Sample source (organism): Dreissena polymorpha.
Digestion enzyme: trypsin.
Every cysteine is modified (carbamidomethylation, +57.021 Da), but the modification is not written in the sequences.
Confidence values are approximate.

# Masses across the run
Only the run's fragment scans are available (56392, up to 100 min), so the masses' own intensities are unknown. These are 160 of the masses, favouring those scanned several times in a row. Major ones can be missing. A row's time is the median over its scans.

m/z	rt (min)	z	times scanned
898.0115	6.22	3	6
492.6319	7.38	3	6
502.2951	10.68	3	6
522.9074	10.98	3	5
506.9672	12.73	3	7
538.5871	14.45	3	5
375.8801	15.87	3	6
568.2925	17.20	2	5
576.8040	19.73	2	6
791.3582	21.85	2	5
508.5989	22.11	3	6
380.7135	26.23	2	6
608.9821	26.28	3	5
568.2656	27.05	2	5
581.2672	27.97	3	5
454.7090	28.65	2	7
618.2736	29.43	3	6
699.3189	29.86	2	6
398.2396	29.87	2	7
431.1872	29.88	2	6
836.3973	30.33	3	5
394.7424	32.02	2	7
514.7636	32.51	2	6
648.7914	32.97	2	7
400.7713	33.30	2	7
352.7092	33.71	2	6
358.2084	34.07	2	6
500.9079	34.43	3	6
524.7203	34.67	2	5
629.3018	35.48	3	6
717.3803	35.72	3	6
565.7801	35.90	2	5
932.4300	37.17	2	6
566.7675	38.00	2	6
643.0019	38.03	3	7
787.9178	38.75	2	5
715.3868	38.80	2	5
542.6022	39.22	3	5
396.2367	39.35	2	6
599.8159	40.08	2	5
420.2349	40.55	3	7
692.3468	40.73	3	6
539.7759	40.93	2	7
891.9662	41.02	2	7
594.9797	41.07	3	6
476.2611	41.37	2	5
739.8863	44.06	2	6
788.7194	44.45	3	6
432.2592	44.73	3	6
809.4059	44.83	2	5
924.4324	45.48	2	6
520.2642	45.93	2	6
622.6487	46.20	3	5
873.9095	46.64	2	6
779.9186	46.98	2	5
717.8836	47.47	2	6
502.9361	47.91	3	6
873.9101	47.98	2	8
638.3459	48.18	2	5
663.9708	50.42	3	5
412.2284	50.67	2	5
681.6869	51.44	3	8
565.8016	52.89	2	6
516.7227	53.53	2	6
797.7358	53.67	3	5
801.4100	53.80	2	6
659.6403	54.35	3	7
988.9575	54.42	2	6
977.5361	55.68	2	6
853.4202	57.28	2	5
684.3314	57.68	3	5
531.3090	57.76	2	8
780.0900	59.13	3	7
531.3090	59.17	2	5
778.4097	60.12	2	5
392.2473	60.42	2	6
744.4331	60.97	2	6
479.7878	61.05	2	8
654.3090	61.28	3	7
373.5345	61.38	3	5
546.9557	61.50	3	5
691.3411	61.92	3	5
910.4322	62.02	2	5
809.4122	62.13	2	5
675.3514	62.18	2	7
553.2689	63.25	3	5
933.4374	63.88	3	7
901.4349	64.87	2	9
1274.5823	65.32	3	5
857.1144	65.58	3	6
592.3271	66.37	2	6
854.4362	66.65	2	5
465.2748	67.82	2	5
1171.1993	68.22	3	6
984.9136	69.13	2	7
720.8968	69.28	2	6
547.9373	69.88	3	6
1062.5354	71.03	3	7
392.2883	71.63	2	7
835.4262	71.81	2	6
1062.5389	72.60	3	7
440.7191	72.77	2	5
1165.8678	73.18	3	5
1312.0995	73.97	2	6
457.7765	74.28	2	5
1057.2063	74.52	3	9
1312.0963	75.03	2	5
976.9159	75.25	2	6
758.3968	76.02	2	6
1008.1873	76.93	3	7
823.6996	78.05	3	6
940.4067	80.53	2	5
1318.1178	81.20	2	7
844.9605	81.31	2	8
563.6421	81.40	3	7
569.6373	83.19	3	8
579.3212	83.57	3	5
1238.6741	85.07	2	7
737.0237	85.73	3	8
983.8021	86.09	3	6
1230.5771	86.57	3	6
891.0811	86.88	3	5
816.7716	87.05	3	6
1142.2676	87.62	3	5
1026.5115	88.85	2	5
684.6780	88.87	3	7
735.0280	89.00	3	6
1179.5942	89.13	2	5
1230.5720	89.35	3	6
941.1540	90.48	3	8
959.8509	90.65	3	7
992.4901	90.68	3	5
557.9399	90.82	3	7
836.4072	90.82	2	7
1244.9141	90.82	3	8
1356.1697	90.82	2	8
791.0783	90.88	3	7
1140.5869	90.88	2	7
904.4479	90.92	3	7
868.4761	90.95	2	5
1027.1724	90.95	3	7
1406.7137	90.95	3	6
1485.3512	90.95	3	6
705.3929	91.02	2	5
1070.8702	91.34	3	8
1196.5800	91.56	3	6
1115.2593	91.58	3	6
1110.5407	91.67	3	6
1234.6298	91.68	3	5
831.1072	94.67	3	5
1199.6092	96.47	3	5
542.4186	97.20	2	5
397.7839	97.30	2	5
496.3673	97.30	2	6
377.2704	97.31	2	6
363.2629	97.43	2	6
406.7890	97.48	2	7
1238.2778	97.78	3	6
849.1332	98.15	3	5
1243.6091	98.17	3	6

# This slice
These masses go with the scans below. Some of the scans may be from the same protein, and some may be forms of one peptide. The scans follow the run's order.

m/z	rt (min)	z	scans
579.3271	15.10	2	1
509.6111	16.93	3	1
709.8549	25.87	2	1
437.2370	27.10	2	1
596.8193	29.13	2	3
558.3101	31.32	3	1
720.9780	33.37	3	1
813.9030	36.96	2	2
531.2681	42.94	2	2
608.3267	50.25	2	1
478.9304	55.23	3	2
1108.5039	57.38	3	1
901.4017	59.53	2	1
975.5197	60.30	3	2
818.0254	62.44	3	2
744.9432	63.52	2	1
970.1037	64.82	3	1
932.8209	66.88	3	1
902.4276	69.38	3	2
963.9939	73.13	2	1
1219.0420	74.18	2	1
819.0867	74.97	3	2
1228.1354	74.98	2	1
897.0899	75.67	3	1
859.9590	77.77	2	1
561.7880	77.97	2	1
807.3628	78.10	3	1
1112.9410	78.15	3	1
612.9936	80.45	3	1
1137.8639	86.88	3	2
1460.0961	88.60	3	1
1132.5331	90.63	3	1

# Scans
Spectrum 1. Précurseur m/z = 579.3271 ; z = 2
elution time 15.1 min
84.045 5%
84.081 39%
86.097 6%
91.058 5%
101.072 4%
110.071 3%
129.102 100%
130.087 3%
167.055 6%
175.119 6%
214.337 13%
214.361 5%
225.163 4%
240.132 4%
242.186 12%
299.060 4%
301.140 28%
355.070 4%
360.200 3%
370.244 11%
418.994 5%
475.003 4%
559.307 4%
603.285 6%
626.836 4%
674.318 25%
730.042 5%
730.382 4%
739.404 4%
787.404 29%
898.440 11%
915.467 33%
Interpreted peaks: imm(K-17) (84.081); imm(L/I) (86.097); y1-18 (129.102); y1-17 (130.087); b2-17 (225.163); b2 (242.186); y7-17 (898.440); y7 (915.467)
Top candidate: KIFM[+15.9949]FLVDK with an M+1 precursor (35%) / another sequence or form (65%)
From: Coiled-coil domain-containing protein 22 homolog (DPMN_115673, A0A9D4KMD1), if the peptide is right

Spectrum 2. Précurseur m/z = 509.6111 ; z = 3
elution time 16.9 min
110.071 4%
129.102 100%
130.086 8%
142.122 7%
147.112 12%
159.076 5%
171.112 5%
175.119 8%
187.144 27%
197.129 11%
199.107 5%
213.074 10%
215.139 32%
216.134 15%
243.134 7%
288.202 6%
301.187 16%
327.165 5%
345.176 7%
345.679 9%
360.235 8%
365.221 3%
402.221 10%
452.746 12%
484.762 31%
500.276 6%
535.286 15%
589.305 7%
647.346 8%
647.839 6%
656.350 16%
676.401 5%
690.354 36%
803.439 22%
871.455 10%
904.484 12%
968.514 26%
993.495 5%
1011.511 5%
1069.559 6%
Interpreted peaks: none made
Top candidate: unknown

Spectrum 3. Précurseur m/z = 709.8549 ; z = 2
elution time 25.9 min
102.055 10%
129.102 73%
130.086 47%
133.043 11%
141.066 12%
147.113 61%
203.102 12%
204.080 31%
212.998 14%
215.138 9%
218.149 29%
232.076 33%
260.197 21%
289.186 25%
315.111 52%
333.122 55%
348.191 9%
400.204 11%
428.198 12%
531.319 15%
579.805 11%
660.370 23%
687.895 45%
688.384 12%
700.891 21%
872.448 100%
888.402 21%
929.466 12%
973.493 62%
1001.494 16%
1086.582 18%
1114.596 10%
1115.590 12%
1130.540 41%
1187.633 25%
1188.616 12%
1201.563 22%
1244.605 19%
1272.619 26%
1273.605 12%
Interpreted peaks: imm(E) (102.055); y1-18 (129.102); y1-17 (130.086); a1 (133.043); y1 (147.113); a2 (204.080); internal TI (215.138); b2 (232.076); b3-18 (315.111); b3 (333.122); b4-18 (428.198); y4 (531.319); y5 (660.370); y7 (872.448); y8 (973.493); y9 (1086.582); y10 (1187.633)
Top candidate: CATITPDEERVK (90%)
Probably mixed in: TTEEARAELEAAK/2 at m/z 709.86, with b2 (203.102); y2 (218.149); y3 (289.186); b8 (888.402); b9 (1001.494); b10 (1130.540); b11 (1201.563)

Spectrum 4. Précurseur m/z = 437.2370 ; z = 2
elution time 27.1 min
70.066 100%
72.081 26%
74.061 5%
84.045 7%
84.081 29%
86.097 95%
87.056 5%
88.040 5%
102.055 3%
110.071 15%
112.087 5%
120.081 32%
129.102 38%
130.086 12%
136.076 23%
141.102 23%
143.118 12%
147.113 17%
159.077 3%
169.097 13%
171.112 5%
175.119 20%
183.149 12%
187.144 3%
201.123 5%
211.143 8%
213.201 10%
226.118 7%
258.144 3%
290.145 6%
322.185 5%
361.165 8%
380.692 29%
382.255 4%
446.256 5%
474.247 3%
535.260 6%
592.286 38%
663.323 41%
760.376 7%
Interpreted peaks: imm(P) (70.066); imm(V) (72.081); imm(T) (74.061); imm(L/I) (86.097); imm(R-17) (112.087); internal PA-28 (141.102); internal PA (169.097); y1 (175.119); a2 (183.149); internal VT (201.123); b2 (211.143); internal PAG (226.118); internal GVT (258.144); y7^2 (380.692); y4 (535.260); y5 (592.286); y6 (663.323); y7 (760.376)
Top candidate: LPAGVTCR (90%)
From: Chitin-binding type-4 domain-containing protein (DPMN_153369, A0A9D4FNR9)

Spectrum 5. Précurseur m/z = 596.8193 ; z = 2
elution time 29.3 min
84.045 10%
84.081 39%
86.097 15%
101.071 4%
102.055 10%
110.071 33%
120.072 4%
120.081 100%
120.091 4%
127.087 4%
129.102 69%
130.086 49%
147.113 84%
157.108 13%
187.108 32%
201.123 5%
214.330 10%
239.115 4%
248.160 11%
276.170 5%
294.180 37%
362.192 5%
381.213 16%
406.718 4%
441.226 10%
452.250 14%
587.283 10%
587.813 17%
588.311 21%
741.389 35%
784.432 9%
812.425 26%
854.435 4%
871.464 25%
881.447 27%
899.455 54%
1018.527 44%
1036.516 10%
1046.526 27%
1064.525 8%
Interpreted peaks: imm(E-18) (84.045); imm(K-17) (84.081); imm(L/I) (86.097); imm(E) (102.055); imm(F) (120.081); y1-18 (129.102); y1-17 (130.086); y1 (147.113); y2-18 (276.170); y2 (294.180); b7-18^2 (362.192); y3 (381.213); b8^2 (406.718); b9-18^2 (441.226); y4 (452.250); prec-18^2 (587.813); prec-17^2 (588.311); b7 (741.389); a8 (784.432); b8 (812.425); a9 (871.464); b9-18 (881.447); b9 (899.455); y10-18 (1018.527); b10 (1046.526)
Top candidate: RPGLTSEASFK (99%)
From: Glucose-6-phosphate isomerase (DPMN_173383, A0A9D4E2K9)

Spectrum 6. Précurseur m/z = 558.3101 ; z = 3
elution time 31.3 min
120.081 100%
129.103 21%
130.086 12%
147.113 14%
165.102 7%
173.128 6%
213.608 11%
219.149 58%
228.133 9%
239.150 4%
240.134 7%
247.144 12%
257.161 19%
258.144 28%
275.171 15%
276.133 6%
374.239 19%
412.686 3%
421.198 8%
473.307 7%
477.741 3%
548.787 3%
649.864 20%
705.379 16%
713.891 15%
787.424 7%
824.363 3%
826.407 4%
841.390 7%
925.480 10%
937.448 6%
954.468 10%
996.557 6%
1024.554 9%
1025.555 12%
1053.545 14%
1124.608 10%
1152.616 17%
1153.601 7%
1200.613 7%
Interpreted peaks: imm(F) (120.081); y1-18 (129.103); y1-17 (130.086); y1 (147.113); a2 (219.149); internal VQ (228.133); b2 (247.144); y2-18 (257.161); y2-17 (258.144); y2 (275.171); internal FQ (276.133); y3 (374.239); y4 (473.307); y12^2 (649.864); y13-17^2 (705.379); y13^2 (713.891); y14^2 (787.424); b11 (1200.613)
Top candidate: VFQGNRPSNSIVVQK (99%)
From: Glucose-6-phosphate isomerase (DPMN_173383, A0A9D4E2K9)

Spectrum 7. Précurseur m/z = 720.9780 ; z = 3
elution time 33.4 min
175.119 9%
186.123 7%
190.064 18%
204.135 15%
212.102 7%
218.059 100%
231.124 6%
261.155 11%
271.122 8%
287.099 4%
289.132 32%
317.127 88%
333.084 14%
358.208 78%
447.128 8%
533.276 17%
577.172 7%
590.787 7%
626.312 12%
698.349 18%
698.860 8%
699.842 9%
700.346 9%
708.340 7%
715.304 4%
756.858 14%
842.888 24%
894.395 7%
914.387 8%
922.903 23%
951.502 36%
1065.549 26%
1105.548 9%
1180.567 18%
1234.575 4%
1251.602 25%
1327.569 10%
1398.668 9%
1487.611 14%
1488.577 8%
Interpreted peaks: y2-18 (186.123); a2 (190.064); y2 (204.135); internal NP (212.102); b2 (218.059); y3 (261.155); internal GDN (287.099); a3 (289.132); b3 (317.127); internal CGD (333.084); y4 (358.208); internal CGDN (447.128); y10^2 (533.276); y11^2 (590.787); y12^2 (626.312); y7 (698.349); y13^2 (699.842); y13^2 isotope (700.346); prec-17^3 (715.304); y14^2 (756.858); y16^2 (842.888); y17-17^2 (914.387); y17^2 (922.903); y9 (951.502); y10 (1065.549); y11 (1180.567); y12-17 (1234.575); y12 (1251.602); y13 (1398.668)
Top candidate: CGVCGDNFADNPRPNEPGGK (99%)
From: Chitin-binding type-4 domain-containing protein (DPMN_153369, A0A9D4FNR9)

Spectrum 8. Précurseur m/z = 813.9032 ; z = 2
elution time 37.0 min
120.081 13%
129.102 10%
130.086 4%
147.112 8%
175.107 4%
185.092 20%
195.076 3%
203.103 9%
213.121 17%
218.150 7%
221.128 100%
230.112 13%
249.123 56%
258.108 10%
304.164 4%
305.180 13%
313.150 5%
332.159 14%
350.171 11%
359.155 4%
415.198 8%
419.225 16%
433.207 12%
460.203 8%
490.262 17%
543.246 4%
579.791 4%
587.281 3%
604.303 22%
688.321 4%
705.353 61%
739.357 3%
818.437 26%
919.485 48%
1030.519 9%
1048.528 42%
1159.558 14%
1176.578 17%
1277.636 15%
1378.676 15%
Interpreted peaks: imm(F) (120.081); y1-18 (129.102); y1-17 (130.086); y1 (147.112); internal TT-28 (175.107); internal TT-18 (185.092); internal TT (203.103); y2 (218.150); a2 (221.128); internal TQ (230.112); b2 (249.123); internal QE (258.108); y3 (305.180); b3-18 (332.159); b3 (350.171); internal TQE (359.155); y4 (419.225); b4-18 (433.207); internal TTQE (460.203); y5 (490.262); y11-18^2 (579.791); y6-17 (587.281); y6 (604.303); y7-17 (688.321); y7 (705.353); y8 (818.437); y9 (919.485); y10-18 (1030.519); y10 (1048.528); y11-17 (1159.558); y11 (1176.578); y12 (1277.636); y13 (1378.676)
Top candidate: TFTTQETITNANSAK (99%)
From: Glucose-6-phosphate isomerase (DPMN_173383, A0A9D4E2K9)

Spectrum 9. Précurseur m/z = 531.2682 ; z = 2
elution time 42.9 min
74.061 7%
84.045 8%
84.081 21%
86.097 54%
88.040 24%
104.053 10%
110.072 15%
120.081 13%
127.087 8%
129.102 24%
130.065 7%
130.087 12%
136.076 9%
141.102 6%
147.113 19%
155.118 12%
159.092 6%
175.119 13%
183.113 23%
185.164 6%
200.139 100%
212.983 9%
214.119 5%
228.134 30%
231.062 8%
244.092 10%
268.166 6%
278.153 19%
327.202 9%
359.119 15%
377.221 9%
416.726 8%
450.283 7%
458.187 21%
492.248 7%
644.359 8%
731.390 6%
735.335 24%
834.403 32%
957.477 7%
Interpreted peaks: imm(E-18) (84.045); imm(K-17) (84.081); imm(L/I) (86.097); imm(D) (88.040); imm(M) (104.053); y1-18 (129.102); y1-17 (130.087); y1 (147.113); a2 (200.139); internal VN (214.119); b2 (228.134); internal NE (244.092); y2 (278.153); b3 (327.202); internal NED (359.119); y3 (377.221); internal VNED (458.187); y4 (492.248); y6 (735.335); y7 (834.403)
Top candidate: NLVNEDVMK (99%)
From: Glucose-6-phosphate isomerase (DPMN_173383, A0A9D4E2K9)

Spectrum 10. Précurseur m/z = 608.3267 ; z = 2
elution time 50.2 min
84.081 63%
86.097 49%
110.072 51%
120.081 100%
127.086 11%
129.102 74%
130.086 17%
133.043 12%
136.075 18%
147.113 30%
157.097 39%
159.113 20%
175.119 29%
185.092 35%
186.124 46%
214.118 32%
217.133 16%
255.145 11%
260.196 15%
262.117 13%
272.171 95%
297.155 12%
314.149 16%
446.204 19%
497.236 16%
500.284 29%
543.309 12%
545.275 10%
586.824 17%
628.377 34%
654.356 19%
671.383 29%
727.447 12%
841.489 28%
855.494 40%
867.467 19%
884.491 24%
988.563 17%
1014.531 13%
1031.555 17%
Interpreted peaks: imm(K-17) (84.081); imm(L/I) (86.097); y1-18 (129.102); y1-17 (130.086); y1 (147.113); a2 (186.124); b2 (214.118); y2 (260.196); b3-64 (297.155); y8 (855.494)
Top candidate: NVM[+15.9949]PDVNAVLK (90%)
From: Glucose-6-phosphate isomerase (DPMN_173383, A0A9D4E2K9)

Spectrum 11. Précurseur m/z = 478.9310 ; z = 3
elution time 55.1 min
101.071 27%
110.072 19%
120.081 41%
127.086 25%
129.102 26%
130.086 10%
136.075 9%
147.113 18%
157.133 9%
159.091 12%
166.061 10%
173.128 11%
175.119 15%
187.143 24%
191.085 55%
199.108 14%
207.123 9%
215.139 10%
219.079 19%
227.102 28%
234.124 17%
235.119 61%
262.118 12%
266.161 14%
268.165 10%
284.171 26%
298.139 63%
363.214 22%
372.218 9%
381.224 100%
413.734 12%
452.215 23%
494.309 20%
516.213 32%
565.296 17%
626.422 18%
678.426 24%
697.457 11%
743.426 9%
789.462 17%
Interpreted peaks: imm(Q) (101.071); imm(H) (110.072); y1-18 (129.102); y1-17 (130.086); y1 (147.113); a2 (191.085); b2 (219.079); y2-18 (266.161); y2 (284.171); internal APE (298.139); y3-18 (363.214); y3 (381.224); b5-64 (452.215); y4 (494.309); b5 (516.213); b6-64 (565.296); y6 (678.426); y7-17 (789.462)
Top candidate: M[+15.9949]APEAIQAILPHK (99%)
From: Glucose-6-phosphate isomerase (DPMN_173383, A0A9D4E2K9)

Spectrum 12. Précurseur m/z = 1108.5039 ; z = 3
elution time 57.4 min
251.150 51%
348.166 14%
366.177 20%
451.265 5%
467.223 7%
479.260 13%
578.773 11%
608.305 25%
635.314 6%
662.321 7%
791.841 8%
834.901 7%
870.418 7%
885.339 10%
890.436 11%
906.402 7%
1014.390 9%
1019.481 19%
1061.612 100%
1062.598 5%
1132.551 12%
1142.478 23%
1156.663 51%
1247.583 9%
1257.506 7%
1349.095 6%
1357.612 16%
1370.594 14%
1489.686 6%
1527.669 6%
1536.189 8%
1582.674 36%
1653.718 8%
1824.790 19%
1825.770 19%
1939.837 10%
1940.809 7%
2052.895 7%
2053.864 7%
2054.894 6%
Interpreted peaks: b2 (251.150); b3-18 (348.166); b3 (366.177); a4 (451.265); y3 (467.223); b4 (479.260); b10^2 (578.773); b5 (608.305); b11^2 (635.314); y12^2 (791.841); b15^2 (834.901); b16^2 (870.418); y6 (885.339); y7 (1014.390); b9 (1019.481); y8 (1142.478); y9 (1257.506); y23-17^2 (1349.095); y23^2 (1357.612); y10 (1370.594); y26-17^2 (1527.669); y26^2 (1536.189); y12 (1582.674); y13 (1653.718); y15 (1824.790); y17 (2052.895)
Top candidate: HIDIEPENAHLLDGNAPDLDKECEEYER with an M+2 precursor (99%)
From: Glucosamine-6-phosphate isomerase (DPMN_115620, A0A9D4QTI7)

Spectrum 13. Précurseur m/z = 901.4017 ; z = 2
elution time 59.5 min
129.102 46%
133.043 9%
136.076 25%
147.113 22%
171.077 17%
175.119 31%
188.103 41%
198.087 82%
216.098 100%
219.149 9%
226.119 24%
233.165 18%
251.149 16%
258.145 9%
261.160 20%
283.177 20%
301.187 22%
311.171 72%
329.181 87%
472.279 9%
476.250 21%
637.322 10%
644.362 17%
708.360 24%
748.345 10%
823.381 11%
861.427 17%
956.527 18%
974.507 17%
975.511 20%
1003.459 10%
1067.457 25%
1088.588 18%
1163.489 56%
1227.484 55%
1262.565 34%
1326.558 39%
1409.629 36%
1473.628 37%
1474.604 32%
Interpreted peaks: y1-18 (129.102); imm(C(cam)) (133.043); y1 (147.113); a2 (188.103); b2-18 (198.087); b2 (216.098); internal IF-28 (233.165); internal IF (261.160); a3 (301.187); b3-18 (311.171); b3 (329.181); y4-64 (472.279); b4 (476.250); y5 (637.322); y6-64 (644.362); y6 (708.360); y7 (823.381); y9-64 (1003.459); y9 (1067.457); y10-64 (1163.489); y10 (1227.484); y11-64 (1262.565); y11 (1326.558); y12-64 (1409.629); y12 (1473.628)
Top candidate: NTIFVCDEDATM[+15.9949]ELK (99%)
From: Glucosamine-6-phosphate isomerase (DPMN_115620, A0A9D4QTI7)

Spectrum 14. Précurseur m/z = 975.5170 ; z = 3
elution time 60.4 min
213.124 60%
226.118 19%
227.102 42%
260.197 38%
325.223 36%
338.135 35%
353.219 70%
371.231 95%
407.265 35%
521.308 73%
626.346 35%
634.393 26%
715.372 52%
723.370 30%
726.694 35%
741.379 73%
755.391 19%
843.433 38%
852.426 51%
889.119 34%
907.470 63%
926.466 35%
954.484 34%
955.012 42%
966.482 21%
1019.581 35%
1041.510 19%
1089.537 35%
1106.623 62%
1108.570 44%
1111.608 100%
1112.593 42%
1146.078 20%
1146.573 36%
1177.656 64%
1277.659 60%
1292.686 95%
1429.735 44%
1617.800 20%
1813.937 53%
Interpreted peaks: internal EP (227.102); y2 (260.197); b3-18 (353.219); b3 (371.231); y3 (407.265); y4 (521.308); internal PELTGK (626.346); y5 (634.393); y13^2 (715.372); y17^2 (907.470); y9 (1019.581); b21^2 (1089.537); y10 (1106.623); b10 (1111.608); b22^2 (1146.078); b22^2 isotope (1146.573); y11 (1177.656); y24^2 (1277.659); y12 (1292.686); y13 (1429.735); y15 (1617.800); y17 (1813.937)
Top candidate: KIEPELTGKDPVSTHDASTNGLINFIK (99%)
From: Glucose-6-phosphate isomerase (DPMN_173383, A0A9D4E2K9)

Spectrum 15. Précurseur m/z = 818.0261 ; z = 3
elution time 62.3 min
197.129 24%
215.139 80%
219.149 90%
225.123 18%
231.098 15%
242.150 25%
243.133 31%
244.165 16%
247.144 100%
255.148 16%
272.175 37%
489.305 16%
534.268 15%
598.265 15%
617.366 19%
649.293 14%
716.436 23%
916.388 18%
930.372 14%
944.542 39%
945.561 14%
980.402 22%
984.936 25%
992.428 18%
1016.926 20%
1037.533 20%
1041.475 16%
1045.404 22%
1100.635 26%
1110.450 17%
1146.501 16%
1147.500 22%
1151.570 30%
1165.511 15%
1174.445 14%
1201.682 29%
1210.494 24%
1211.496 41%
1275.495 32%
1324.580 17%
Interpreted peaks: a2 (215.139); b2-18 (225.123); b2 (243.133); y4-64 (534.268); y4 (598.265); y5-64 (649.293); b17^2 (992.428)
Top candidate: ELLTTM[+15.9949]GDRFTDDEVDEM[+15.9949]FR (60%) / another sequence or form (40%)
From: EF-hand domain-containing protein (DPMN_084397, A0A9D3YE82), if the peptide is right

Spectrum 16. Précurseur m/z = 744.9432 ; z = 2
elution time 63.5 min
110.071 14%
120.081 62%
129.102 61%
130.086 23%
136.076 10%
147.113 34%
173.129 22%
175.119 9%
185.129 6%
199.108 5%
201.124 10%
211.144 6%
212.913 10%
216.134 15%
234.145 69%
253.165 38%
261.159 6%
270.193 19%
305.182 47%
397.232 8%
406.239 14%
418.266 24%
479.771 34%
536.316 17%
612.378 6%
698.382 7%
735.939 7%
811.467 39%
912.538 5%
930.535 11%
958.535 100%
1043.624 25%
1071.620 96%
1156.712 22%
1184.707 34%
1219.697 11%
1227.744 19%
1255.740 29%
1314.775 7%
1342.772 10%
Interpreted peaks: imm(F) (120.081); y1-18 (129.102); y1-17 (130.086); y1 (147.113); internal IA (185.129); y2-18 (216.134); y2 (234.145); b2-17 (253.165); internal LF (261.159); b2 (270.193); y3 (305.182); b7-18^2 (397.232); b7^2 (406.239); y4 (418.266); b8^2 (479.771); b9^2 (536.316); b6 (698.382); prec-18^2 (735.939); b7 (811.467); a8 (930.535); b8 (958.535); a9 (1043.624); b9 (1071.620); a10 (1156.712); b10 (1184.707); y11 (1219.697); a11 (1227.744); b11 (1255.740); a12 (1314.775); b12 (1342.772)
Top candidate: LRPETTLFIIASK (99%)
From: Glucose-6-phosphate isomerase (DPMN_173383, A0A9D4E2K9)

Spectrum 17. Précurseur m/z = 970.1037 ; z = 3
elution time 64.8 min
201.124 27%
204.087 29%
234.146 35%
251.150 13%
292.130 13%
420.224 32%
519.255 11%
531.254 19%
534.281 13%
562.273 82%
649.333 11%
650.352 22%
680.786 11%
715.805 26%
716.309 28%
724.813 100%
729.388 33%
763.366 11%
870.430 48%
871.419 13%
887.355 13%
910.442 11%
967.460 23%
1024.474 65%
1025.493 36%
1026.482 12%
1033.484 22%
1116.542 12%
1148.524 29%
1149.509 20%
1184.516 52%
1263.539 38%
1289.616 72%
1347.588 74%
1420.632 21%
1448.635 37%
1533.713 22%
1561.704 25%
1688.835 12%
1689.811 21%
Interpreted peaks: y2 (234.146); y3 (420.224); y4-17 (531.254); a5 (534.281); b5 (562.273); y5 (649.333); b12-17^2 (680.786); b13-18^2 (715.805); b13-17^2 (716.309); b13^2 (724.813); y6 (763.366); b8 (870.430); y7 (910.442); y8 (967.460); y9 (1024.474); b9 (1033.484); b10 (1148.524); y10 (1184.516); b11 (1263.539); y11 (1347.588); a13 (1420.632); b13 (1448.635); a14 (1533.713); b14 (1561.704)
Top candidate: RGFNSPPNYDDNALYCGGFNTQWSK (90%)
From: Chitin-binding type-4 domain-containing protein (DPMN_153369, A0A9D4FNR9)

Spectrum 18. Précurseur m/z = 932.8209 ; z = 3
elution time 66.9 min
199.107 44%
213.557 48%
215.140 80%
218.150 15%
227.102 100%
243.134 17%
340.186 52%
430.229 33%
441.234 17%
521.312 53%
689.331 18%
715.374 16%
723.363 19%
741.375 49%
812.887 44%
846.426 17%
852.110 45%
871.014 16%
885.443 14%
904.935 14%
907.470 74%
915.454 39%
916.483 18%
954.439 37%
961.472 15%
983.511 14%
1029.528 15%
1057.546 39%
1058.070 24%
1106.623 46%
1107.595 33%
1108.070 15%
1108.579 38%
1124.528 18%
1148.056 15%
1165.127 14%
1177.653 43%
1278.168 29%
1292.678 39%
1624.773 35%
Relative to scan 14, this peptide measures about 128.09 Da lighter. Recurring here: that scan's y4, y10, y11, y12, y13^2 and y17^2. Shifted by that mass: that scan's b10 to 983.511 (b9 here).
Interpreted peaks: a2 (215.140); b2 (243.134); b3 (340.186); internal PELT (441.234); y4 (521.312); y13^2 (715.374); y24^3 (852.110); y17^2 (907.470); b9 (983.511); y20^2 (1057.546); y10 (1106.623); y21^2 (1108.070); y21^2 isotope (1108.579); y11 (1177.653); y12 (1292.678)
Top candidate: IEPELTGKDPVSTHDASTNGLINFIK (90%)
From: Glucose-6-phosphate isomerase (DPMN_173383, A0A9D4E2K9)

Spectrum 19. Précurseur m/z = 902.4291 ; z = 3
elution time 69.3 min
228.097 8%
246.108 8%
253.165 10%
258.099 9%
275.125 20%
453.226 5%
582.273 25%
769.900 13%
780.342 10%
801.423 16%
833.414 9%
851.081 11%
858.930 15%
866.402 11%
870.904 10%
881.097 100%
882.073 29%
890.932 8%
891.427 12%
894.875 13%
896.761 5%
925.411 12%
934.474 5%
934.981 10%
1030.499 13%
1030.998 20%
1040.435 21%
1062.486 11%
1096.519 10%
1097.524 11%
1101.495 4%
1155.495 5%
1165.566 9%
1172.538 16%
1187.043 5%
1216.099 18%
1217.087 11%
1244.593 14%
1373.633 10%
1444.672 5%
Interpreted peaks: b2-17 (253.165); y3 (453.226); y4 (582.273); y12^2 (780.342); b14^2 (833.414); b15^2 (890.932); b15^2 isotope (891.427); prec-17^3 (896.761); y7 (925.411); y8 (1040.435); b18^2 (1062.486)
Top candidate: LRELLTTM[+15.9949]GDRFTDDEVDEMFR (60%) / another sequence or form (40%)
From: EF-hand domain-containing protein (DPMN_084397, A0A9D3YE82), if the peptide is right

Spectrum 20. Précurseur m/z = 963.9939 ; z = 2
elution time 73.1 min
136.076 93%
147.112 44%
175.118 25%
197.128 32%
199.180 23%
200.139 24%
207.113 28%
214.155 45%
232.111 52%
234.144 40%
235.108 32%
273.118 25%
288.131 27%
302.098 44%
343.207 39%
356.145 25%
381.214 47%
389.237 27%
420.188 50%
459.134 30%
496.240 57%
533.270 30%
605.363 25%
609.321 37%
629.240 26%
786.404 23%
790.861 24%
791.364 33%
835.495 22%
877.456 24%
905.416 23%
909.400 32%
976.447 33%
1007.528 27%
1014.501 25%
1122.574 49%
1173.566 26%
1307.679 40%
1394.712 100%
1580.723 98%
Interpreted peaks: y1 (147.112); a2 (207.113); y2 (234.144); b2 (235.108); internal SAN (273.118); b3-18 (288.131); y3 (381.214); b4 (420.188); y4 (496.240); b5 (533.270); y5 (609.321); y7 (835.495); y9 (1007.528); y10 (1122.574); y12 (1307.679); y13 (1394.712)
Top candidate: FSANISGKDGDLLLDFSK (99%)
From: Glucose-6-phosphate isomerase (DPMN_173383, A0A9D4E2K9)

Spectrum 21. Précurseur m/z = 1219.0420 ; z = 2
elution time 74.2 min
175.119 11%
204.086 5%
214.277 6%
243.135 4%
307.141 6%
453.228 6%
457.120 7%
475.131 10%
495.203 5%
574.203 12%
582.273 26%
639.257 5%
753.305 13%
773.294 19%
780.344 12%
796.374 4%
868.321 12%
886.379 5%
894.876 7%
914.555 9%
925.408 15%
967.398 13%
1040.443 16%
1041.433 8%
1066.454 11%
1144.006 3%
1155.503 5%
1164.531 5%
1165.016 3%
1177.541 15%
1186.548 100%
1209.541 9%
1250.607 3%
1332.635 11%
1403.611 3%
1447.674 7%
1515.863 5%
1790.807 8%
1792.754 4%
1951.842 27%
Interpreted peaks: y1 (175.119); b2 (243.135); y3 (453.228); y4 (582.273); y12^2 (780.344); y6 (796.374); y7 (925.408); y8 (1040.443); prec-64^2 (1186.548); prec-18^2 (1209.541); b13-64 (1447.674); b16-64 (1790.807)
Top candidate: ELLTTM[+15.9949]GDRFTDDEVDEMFR with an M+1 precursor (90%)
From: EF-hand domain-containing protein (DPMN_084397, A0A9D3YE82)

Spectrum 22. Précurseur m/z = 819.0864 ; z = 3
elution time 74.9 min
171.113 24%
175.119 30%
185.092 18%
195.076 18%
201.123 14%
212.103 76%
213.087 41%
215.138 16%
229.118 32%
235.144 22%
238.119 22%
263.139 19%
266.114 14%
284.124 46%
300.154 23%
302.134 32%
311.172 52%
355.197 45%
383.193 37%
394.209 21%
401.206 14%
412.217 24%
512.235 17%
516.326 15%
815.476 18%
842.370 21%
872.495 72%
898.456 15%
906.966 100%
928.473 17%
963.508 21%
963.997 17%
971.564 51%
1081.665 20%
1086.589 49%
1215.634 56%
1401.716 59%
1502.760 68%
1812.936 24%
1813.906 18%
Interpreted peaks: internal AV (171.113); y1 (175.119); internal VT (201.123); internal PN (212.103); b2-18 (213.087); internal VE (229.118); b3-18 (284.124); internal AVE (300.154); b3 (302.134); internal PNV (311.172); b4-18 (383.193); b4 (401.206); internal PNVT (412.217); b5-18 (512.235); y4 (516.326); y7 (815.476); y8 (872.495); y16-17^2 (898.456); y16^2 (906.966); y17^2 (963.508); y9 (971.564); y10 (1086.589); y11 (1215.634); y12 (1401.716); y13 (1502.760); y16 (1812.936)
Top candidate: ETAVEIPNVTWEDVGGLENVKR (99%)
From: AAA ATPase AAA+ lid domain-containing protein (DPMN_084469, A0A9D4BIK2)

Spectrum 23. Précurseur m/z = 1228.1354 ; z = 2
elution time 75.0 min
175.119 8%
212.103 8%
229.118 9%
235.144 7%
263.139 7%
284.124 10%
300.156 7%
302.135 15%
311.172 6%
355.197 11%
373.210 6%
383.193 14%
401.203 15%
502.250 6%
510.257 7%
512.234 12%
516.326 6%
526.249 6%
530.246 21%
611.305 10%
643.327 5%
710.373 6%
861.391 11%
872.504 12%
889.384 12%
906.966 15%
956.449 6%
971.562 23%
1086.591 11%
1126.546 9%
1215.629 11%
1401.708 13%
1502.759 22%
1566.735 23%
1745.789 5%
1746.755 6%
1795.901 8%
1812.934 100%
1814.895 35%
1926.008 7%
The same neutral mass as scan 22, in a different charge state and at about the same time. Shared peaks include scan 22's y4, y9, y10, y11, y12, y13, y16 and y16^2.
Interpreted peaks: y1 (175.119); internal PN (212.103); internal VE (229.118); b3-18 (284.124); internal AVE (300.156); b3 (302.135); internal PNV (311.172); a4 (373.210); b4-18 (383.193); b4 (401.203); a5 (502.250); b5-18 (512.234); y4 (516.326); b5 (530.246); b6 (643.327); y16^2 (906.966); y9 (971.562); y10 (1086.591); y11 (1215.629); y12 (1401.708); y13 (1502.759); b14-17 (1566.735); y16-17 (1795.901); y16 (1812.934); y17 (1926.008)
Top candidate: ETAVEIPNVTWEDVGGLENVKR (90%)
From: AAA ATPase AAA+ lid domain-containing protein (DPMN_084469, A0A9D4BIK2)
Probably mixed in: YVLDCTHPVEDGIMDVTSFEK/2 at m/z 1228.06, with b2 (263.139); y4 (510.257); y5 (611.305); y6 (710.373); b7 (889.384); y10 (1126.546)

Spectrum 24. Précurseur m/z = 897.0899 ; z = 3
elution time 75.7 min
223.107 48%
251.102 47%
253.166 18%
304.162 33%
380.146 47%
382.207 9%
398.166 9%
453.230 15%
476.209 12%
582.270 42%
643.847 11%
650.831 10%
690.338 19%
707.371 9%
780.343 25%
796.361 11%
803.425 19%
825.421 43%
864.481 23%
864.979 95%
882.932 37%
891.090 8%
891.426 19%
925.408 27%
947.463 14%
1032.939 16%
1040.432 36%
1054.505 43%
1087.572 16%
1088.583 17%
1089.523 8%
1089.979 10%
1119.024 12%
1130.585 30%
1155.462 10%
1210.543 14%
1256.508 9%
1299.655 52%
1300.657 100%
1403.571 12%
Interpreted peaks: b2-17 (253.166); b3-17 (382.207); y3 (453.230); y4 (582.270); b11^2 (643.847); y12^2 (780.343); y6 (796.361); b14^2 (825.421); b15^2 (882.932); prec-18^3 (891.090); prec-17^3 (891.426); y7 (925.408); b16^2 (947.463); y17^2 (1032.939); y8 (1040.432); b18^2 (1054.505); b19^2 (1119.024); b10 (1130.585); y9 (1155.462); y20^2 (1210.543); y10 (1256.508); y11 (1403.571)
Top candidate: LRELLTTMGDRFTDDEVDEMFR (99%)
From: EF-hand domain-containing protein (DPMN_084397, A0A9D3YE82)

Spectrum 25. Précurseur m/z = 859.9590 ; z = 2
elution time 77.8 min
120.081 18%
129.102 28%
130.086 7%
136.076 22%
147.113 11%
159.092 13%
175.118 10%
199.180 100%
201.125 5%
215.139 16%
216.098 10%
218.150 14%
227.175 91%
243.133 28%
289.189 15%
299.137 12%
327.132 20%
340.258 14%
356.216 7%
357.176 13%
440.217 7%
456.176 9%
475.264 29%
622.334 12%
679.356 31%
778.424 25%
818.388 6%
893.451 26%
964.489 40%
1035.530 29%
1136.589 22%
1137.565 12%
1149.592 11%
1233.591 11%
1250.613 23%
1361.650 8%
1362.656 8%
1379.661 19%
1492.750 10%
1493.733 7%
Interpreted peaks: imm(F) (120.081); y1-18 (129.102); y1-17 (130.086); y1 (147.113); imm(W) (159.092); a2 (199.180); y2-17 (201.125); internal IE-28 (215.139); internal NT (216.098); y2 (218.150); b2 (227.175); internal IE (243.133); y3 (289.189); b3 (340.258); internal IIE (356.216); internal IEN (357.176); y4 (475.264); y5 (622.334); y6 (679.356); y7 (778.424); y8 (893.451); y9 (964.489); y10 (1035.530); y12-17 (1233.591); y12 (1250.613); y13-18 (1361.650); y13-18 isotope (1362.656); y13 (1379.661); y14 (1492.750)
Top candidate: LIIENTAADVGFWAAK (99%)
From: Glucosamine-6-phosphate isomerase (DPMN_115620, A0A9D4QTI7)

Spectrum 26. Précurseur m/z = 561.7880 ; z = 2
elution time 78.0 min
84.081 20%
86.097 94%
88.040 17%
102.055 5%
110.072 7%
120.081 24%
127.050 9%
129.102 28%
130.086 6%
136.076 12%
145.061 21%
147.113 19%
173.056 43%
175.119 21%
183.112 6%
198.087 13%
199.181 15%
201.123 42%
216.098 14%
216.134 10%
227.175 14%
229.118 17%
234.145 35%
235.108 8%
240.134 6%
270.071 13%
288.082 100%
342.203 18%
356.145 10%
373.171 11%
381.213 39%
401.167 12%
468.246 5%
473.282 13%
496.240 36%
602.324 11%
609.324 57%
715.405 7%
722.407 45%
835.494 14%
Against scan 20, this peptide measures about 804.41 Da lighter. Recurring here: scan 20's y1, y2, y3, y4, y5 and y7.
Interpreted peaks: imm(K-17) (84.081); imm(L/I) (86.097); a1 (88.040); imm(F) (120.081); y1-18 (129.102); y1-17 (130.086); a2 (145.061); y1 (147.113); b2 (173.056); internal LL-28 (199.181); internal DL-28 (201.123); y2-18 (216.134); internal LL (227.175); internal DL (229.118); y2 (234.145); internal FS (235.108); b3-18 (270.071); b3 (288.082); internal DLL (342.203); a4 (373.171); y3 (381.213); b4 (401.167); y4 (496.240); y5 (609.324); y6 (722.407); y7 (835.494)
Top candidate: DGDLLLDFSK (99%)
From: Glucose-6-phosphate isomerase (DPMN_173383, A0A9D4E2K9)

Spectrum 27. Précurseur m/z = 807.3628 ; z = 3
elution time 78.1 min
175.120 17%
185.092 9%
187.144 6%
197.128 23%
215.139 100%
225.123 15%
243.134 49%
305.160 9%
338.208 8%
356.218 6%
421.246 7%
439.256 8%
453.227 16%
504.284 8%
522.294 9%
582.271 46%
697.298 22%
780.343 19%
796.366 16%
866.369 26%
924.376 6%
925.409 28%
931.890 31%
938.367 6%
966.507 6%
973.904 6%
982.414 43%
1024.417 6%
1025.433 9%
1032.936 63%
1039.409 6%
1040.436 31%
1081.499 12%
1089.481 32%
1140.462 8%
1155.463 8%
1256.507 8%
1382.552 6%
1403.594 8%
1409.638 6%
Against scan 24, the neutral mass is about 269.18 Da lighter. Shared peaks include scan 24's y4, y6, y7, y8, y9, y10, y12^2 and y17^2.
Interpreted peaks: y1 (175.120); a2 (215.139); b2-18 (225.123); b2 (243.134); y2-17 (305.160); b3-18 (338.208); b3 (356.218); b4-18 (439.256); y3 (453.227); y4 (582.271); y5 (697.298); y12^2 (780.343); y6 (796.366); y14^2 (866.369); y7 (925.409); y15^2 (931.890); y16-17^2 (973.904); y16^2 (982.414); y17-17^2 (1024.417); y17^2 (1032.936); y8 (1040.436); y18^2 (1089.481); y9 (1155.463); y10 (1256.507)
Top candidate: ELLTTMGDRFTDDEVDEMFR (99%)
From: EF-hand domain-containing protein (DPMN_084397, A0A9D3YE82)

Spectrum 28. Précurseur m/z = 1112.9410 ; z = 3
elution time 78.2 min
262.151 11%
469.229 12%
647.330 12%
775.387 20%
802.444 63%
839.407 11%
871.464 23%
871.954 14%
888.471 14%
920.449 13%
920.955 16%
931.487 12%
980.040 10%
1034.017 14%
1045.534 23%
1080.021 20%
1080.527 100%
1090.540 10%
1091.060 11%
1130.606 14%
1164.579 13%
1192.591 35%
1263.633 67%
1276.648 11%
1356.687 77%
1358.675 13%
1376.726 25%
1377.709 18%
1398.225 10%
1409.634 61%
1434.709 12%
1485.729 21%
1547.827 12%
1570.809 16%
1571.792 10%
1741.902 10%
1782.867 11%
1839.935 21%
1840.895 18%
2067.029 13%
Interpreted peaks: y2 (262.151); y8 (802.444); y18^2 (920.449); y18^2 isotope (920.955); y9 (931.487); b20^2 (980.040); y21^2 (1034.017); y10 (1045.534); y22^2 (1090.540); y11 (1192.591); y12 (1263.633); y13 (1376.726); y28^2 (1398.225); y15 (1570.809); y17 (1782.867); y18 (1839.935); y21 (2067.029)
Top candidate: KIVQAGGIQLFLGGIGPDGHIAFNEPGSSLVSR with an M+2 precursor (90%)
From: Glucosamine-6-phosphate isomerase (DPMN_115620, A0A9D4QTI7)

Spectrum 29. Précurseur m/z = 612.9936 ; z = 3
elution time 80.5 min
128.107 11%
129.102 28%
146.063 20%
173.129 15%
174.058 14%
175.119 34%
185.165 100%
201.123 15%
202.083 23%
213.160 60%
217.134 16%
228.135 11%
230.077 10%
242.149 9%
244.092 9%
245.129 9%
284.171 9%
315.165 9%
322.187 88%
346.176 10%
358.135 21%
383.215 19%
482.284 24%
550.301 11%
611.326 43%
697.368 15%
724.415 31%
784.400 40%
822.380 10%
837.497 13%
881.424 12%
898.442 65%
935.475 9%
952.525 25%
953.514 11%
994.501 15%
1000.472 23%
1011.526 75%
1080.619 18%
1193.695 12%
Interpreted peaks: y1-18 (129.102); a2 (173.129); b2 (201.123); y2 (284.171); y6 (822.380); y7 (935.475)
Top candidate: VTPFTLGALIVM[+15.9949]YEHK with an M+2 precursor (60%) / another sequence or form (40%)
From: Glucose-6-phosphate isomerase (DPMN_173383, A0A9D4E2K9), if the peptide is right

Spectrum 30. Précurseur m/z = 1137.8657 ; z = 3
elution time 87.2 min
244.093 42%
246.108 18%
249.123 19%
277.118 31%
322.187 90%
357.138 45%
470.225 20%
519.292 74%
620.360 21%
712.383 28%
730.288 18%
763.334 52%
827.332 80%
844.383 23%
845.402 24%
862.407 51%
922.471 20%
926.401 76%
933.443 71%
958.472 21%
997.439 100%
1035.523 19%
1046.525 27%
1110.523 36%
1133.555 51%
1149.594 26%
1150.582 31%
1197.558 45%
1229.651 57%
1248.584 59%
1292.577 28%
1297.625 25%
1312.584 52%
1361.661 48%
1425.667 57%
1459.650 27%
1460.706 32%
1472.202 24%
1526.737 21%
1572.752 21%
Interpreted peaks: b4-17^2 (244.093); y2 (322.187); y6-64 (763.334); y6 (827.332); b14^2 (844.383); b7 (845.402); y7-64 (862.407); y7 (926.401); y8-64 (933.443); y8 (997.439); y9-64 (1046.525); y9 (1110.523); y10-64 (1133.555); y10 (1197.558); y11-64 (1248.584); y11 (1312.584); y12-64 (1361.661); y12 (1425.667); b12 (1459.650); b13 (1572.752)
Top candidate: EKMDLIDLEDEQIDAEVLDSLAVNM[+15.9949]EDFR (90%)
From: AAA ATPase AAA+ lid domain-containing protein (DPMN_084469, A0A9D4BIK2)

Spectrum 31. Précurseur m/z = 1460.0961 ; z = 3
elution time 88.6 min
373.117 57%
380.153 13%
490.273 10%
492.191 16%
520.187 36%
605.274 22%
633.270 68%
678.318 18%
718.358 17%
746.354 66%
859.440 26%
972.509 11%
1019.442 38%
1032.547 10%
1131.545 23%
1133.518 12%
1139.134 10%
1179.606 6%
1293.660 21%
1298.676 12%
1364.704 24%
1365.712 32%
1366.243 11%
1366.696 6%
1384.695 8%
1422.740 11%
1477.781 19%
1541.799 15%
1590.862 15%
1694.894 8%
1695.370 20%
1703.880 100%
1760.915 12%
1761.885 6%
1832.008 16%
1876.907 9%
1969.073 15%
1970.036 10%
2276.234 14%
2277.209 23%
Interpreted peaks: internal PCD (373.117); y4 (490.273); internal PCDF (520.187); internal PCDFL (633.270); internal PVETHN (678.318); a6 (718.358); b6 (746.354); b7 (859.440); b8 (972.509); y9 (1032.547); y10 (1179.606); y11 (1293.660); y12 (1364.704); y12 isotope (1365.712); y13 (1477.781); y14 (1590.862); y30-18^2 (1694.894); y30-17^2 (1695.370); y30^2 (1703.880); y16 (1832.008); y17 (1969.073); b17-18 (1970.036); y20 (2276.234)
Top candidate: LIPCDFLIPVETHNPIQDGLHHQILLANFLAQTEALMR (90%)
From: Glucose-6-phosphate isomerase (DPMN_173383, A0A9D4E2K9)

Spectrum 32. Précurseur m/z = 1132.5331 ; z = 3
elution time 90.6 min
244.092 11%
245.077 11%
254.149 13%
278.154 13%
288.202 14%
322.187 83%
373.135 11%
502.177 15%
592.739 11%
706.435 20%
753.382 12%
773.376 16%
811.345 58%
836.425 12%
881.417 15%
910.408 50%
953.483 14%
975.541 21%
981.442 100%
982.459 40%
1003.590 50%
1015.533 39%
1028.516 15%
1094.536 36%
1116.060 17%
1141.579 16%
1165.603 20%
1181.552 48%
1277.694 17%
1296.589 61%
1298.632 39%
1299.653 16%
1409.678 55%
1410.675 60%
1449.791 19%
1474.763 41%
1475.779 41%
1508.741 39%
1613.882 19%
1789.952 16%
Against scan 30, the neutral mass is about 16.00 Da lighter. Recurring here: that scan's y2. Moved by the same mass: scan 30's y6 to 811.345, y7 to 910.408, y8 to 981.442, y9 to 1094.536, y10 to 1181.552.
Interpreted peaks: b4-17^2 (244.092); internal ED (245.077); y2 (322.187); internal DEQ (373.135); internal EDEQ (502.177); y6 (811.345); y7 (910.408); y8 (981.442); y9 (1094.536); y10 (1181.552); y11 (1296.589); y12 (1409.678); y12 isotope (1410.675); y13 (1508.741)
Top candidate: EKMDLIDLEDEQIDAEVLDSLAVNMEDFR (90%)
From: AAA ATPase AAA+ lid domain-containing protein (DPMN_084469, A0A9D4BIK2)

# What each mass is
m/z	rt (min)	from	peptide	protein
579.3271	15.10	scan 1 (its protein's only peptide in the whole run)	KIFM[+15.9949]FLVDK with an M+1 precursor (only a guess)	Coiled-coil domain-containing protein 22 homolog (A0A9D4KMD1), if the peptide is right (rests on one peptide)
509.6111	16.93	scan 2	unassigned	-
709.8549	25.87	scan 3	CATITPDEERVK	-
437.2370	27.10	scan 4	LPAGVTCR	Chitin-binding type-4 domain-containing protein (A0A9D4FNR9)
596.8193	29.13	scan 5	RPGLTSEASFK	Glucose-6-phosphate isomerase (A0A9D4E2K9)
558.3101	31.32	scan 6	VFQGNRPSNSIVVQK	Glucose-6-phosphate isomerase (A0A9D4E2K9)
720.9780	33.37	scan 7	CGVCGDNFADNPRPNEPGGK	Chitin-binding type-4 domain-containing protein (A0A9D4FNR9)
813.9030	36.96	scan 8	TFTTQETITNANSAK	Glucose-6-phosphate isomerase (A0A9D4E2K9)
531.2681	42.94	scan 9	NLVNEDVMK	Glucose-6-phosphate isomerase (A0A9D4E2K9)
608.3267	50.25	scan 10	NVM[+15.9949]PDVNAVLK	Glucose-6-phosphate isomerase (A0A9D4E2K9)
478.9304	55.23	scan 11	M[+15.9949]APEAIQAILPHK	Glucose-6-phosphate isomerase (A0A9D4E2K9)
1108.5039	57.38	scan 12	HIDIEPENAHLLDGNAPDLDKECEEYER with an M+2 precursor	Glucosamine-6-phosphate isomerase (A0A9D4QTI7)
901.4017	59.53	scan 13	NTIFVCDEDATM[+15.9949]ELK	Glucosamine-6-phosphate isomerase (A0A9D4QTI7)
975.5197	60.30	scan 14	KIEPELTGKDPVSTHDASTNGLINFIK	Glucose-6-phosphate isomerase (A0A9D4E2K9)
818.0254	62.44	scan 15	ELLTTM[+15.9949]GDRFTDDEVDEM[+15.9949]FR (uncertain)	EF-hand domain-containing protein (A0A9D3YE82), if the peptide is right
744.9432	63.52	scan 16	LRPETTLFIIASK	Glucose-6-phosphate isomerase (A0A9D4E2K9)
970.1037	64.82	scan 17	RGFNSPPNYDDNALYCGGFNTQWSK	Chitin-binding type-4 domain-containing protein (A0A9D4FNR9)
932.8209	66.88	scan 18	IEPELTGKDPVSTHDASTNGLINFIK	Glucose-6-phosphate isomerase (A0A9D4E2K9)
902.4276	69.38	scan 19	LRELLTTM[+15.9949]GDRFTDDEVDEMFR (uncertain)	EF-hand domain-containing protein (A0A9D3YE82), if the peptide is right
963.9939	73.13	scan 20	FSANISGKDGDLLLDFSK	Glucose-6-phosphate isomerase (A0A9D4E2K9)
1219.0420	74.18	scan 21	ELLTTM[+15.9949]GDRFTDDEVDEMFR with an M+1 precursor	EF-hand domain-containing protein (A0A9D3YE82)
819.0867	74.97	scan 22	ETAVEIPNVTWEDVGGLENVKR	AAA ATPase AAA+ lid domain-containing protein (A0A9D4BIK2)
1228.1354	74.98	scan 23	ETAVEIPNVTWEDVGGLENVKR	AAA ATPase AAA+ lid domain-containing protein (A0A9D4BIK2)
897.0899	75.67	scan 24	LRELLTTMGDRFTDDEVDEMFR	EF-hand domain-containing protein (A0A9D3YE82)
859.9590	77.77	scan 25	LIIENTAADVGFWAAK	Glucosamine-6-phosphate isomerase (A0A9D4QTI7)
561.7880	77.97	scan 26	DGDLLLDFSK	Glucose-6-phosphate isomerase (A0A9D4E2K9)
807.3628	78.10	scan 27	ELLTTMGDRFTDDEVDEMFR	EF-hand domain-containing protein (A0A9D3YE82)
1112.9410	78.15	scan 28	KIVQAGGIQLFLGGIGPDGHIAFNEPGSSLVSR with an M+2 precursor	Glucosamine-6-phosphate isomerase (A0A9D4QTI7)
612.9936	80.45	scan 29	VTPFTLGALIVM[+15.9949]YEHK with an M+2 precursor (uncertain)	Glucose-6-phosphate isomerase (A0A9D4E2K9), if the peptide is right
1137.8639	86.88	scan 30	EKMDLIDLEDEQIDAEVLDSLAVNM[+15.9949]EDFR	AAA ATPase AAA+ lid domain-containing protein (A0A9D4BIK2)
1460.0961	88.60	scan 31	LIPCDFLIPVETHNPIQDGLHHQILLANFLAQTEALMR	Glucose-6-phosphate isomerase (A0A9D4E2K9)
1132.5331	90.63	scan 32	EKMDLIDLEDEQIDAEVLDSLAVNMEDFR	AAA ATPase AAA+ lid domain-containing protein (A0A9D4BIK2)

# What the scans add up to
- Scans 4, 7 and 17: 3 peptides of Chitin-binding type-4 domain-containing protein (DPMN_153369, A0A9D4FNR9). These scans cover residues 119-143, 148-167 and 245-252 of its 362 residues.
- Scans 5, 6, 8, 9, 10, 11, 14, 16, 18, 20, 26 and 31: 12 peptides of Glucose-6-phosphate isomerase (DPMN_173383, A0A9D4E2K9). These scans cover residues 6-16, 45-71, 122-132, 203-230, 406-443, 459-486 and 529-555 of its 559 residues. Scan 29 may belong here too.
- Scans 12, 13, 25 and 28: 4 peptides of Glucosamine-6-phosphate isomerase (DPMN_115620, A0A9D4QTI7). These scans cover residues 3-18, 96-156 and 234-248 of its 270 residues.
- Scans 21, 24 and 27: 2 peptides of EF-hand domain-containing protein (DPMN_084397, A0A9D3YE82). These scans cover residues 124-145 of its 172 residues. Scans 15 and 19 may belong here too.
- Scans 22, 23, 30 and 32: 2 peptides of AAA ATPase AAA+ lid domain-containing protein (DPMN_084469, A0A9D4BIK2). These scans cover residues 78-106 and 119-140 of its 171 residues.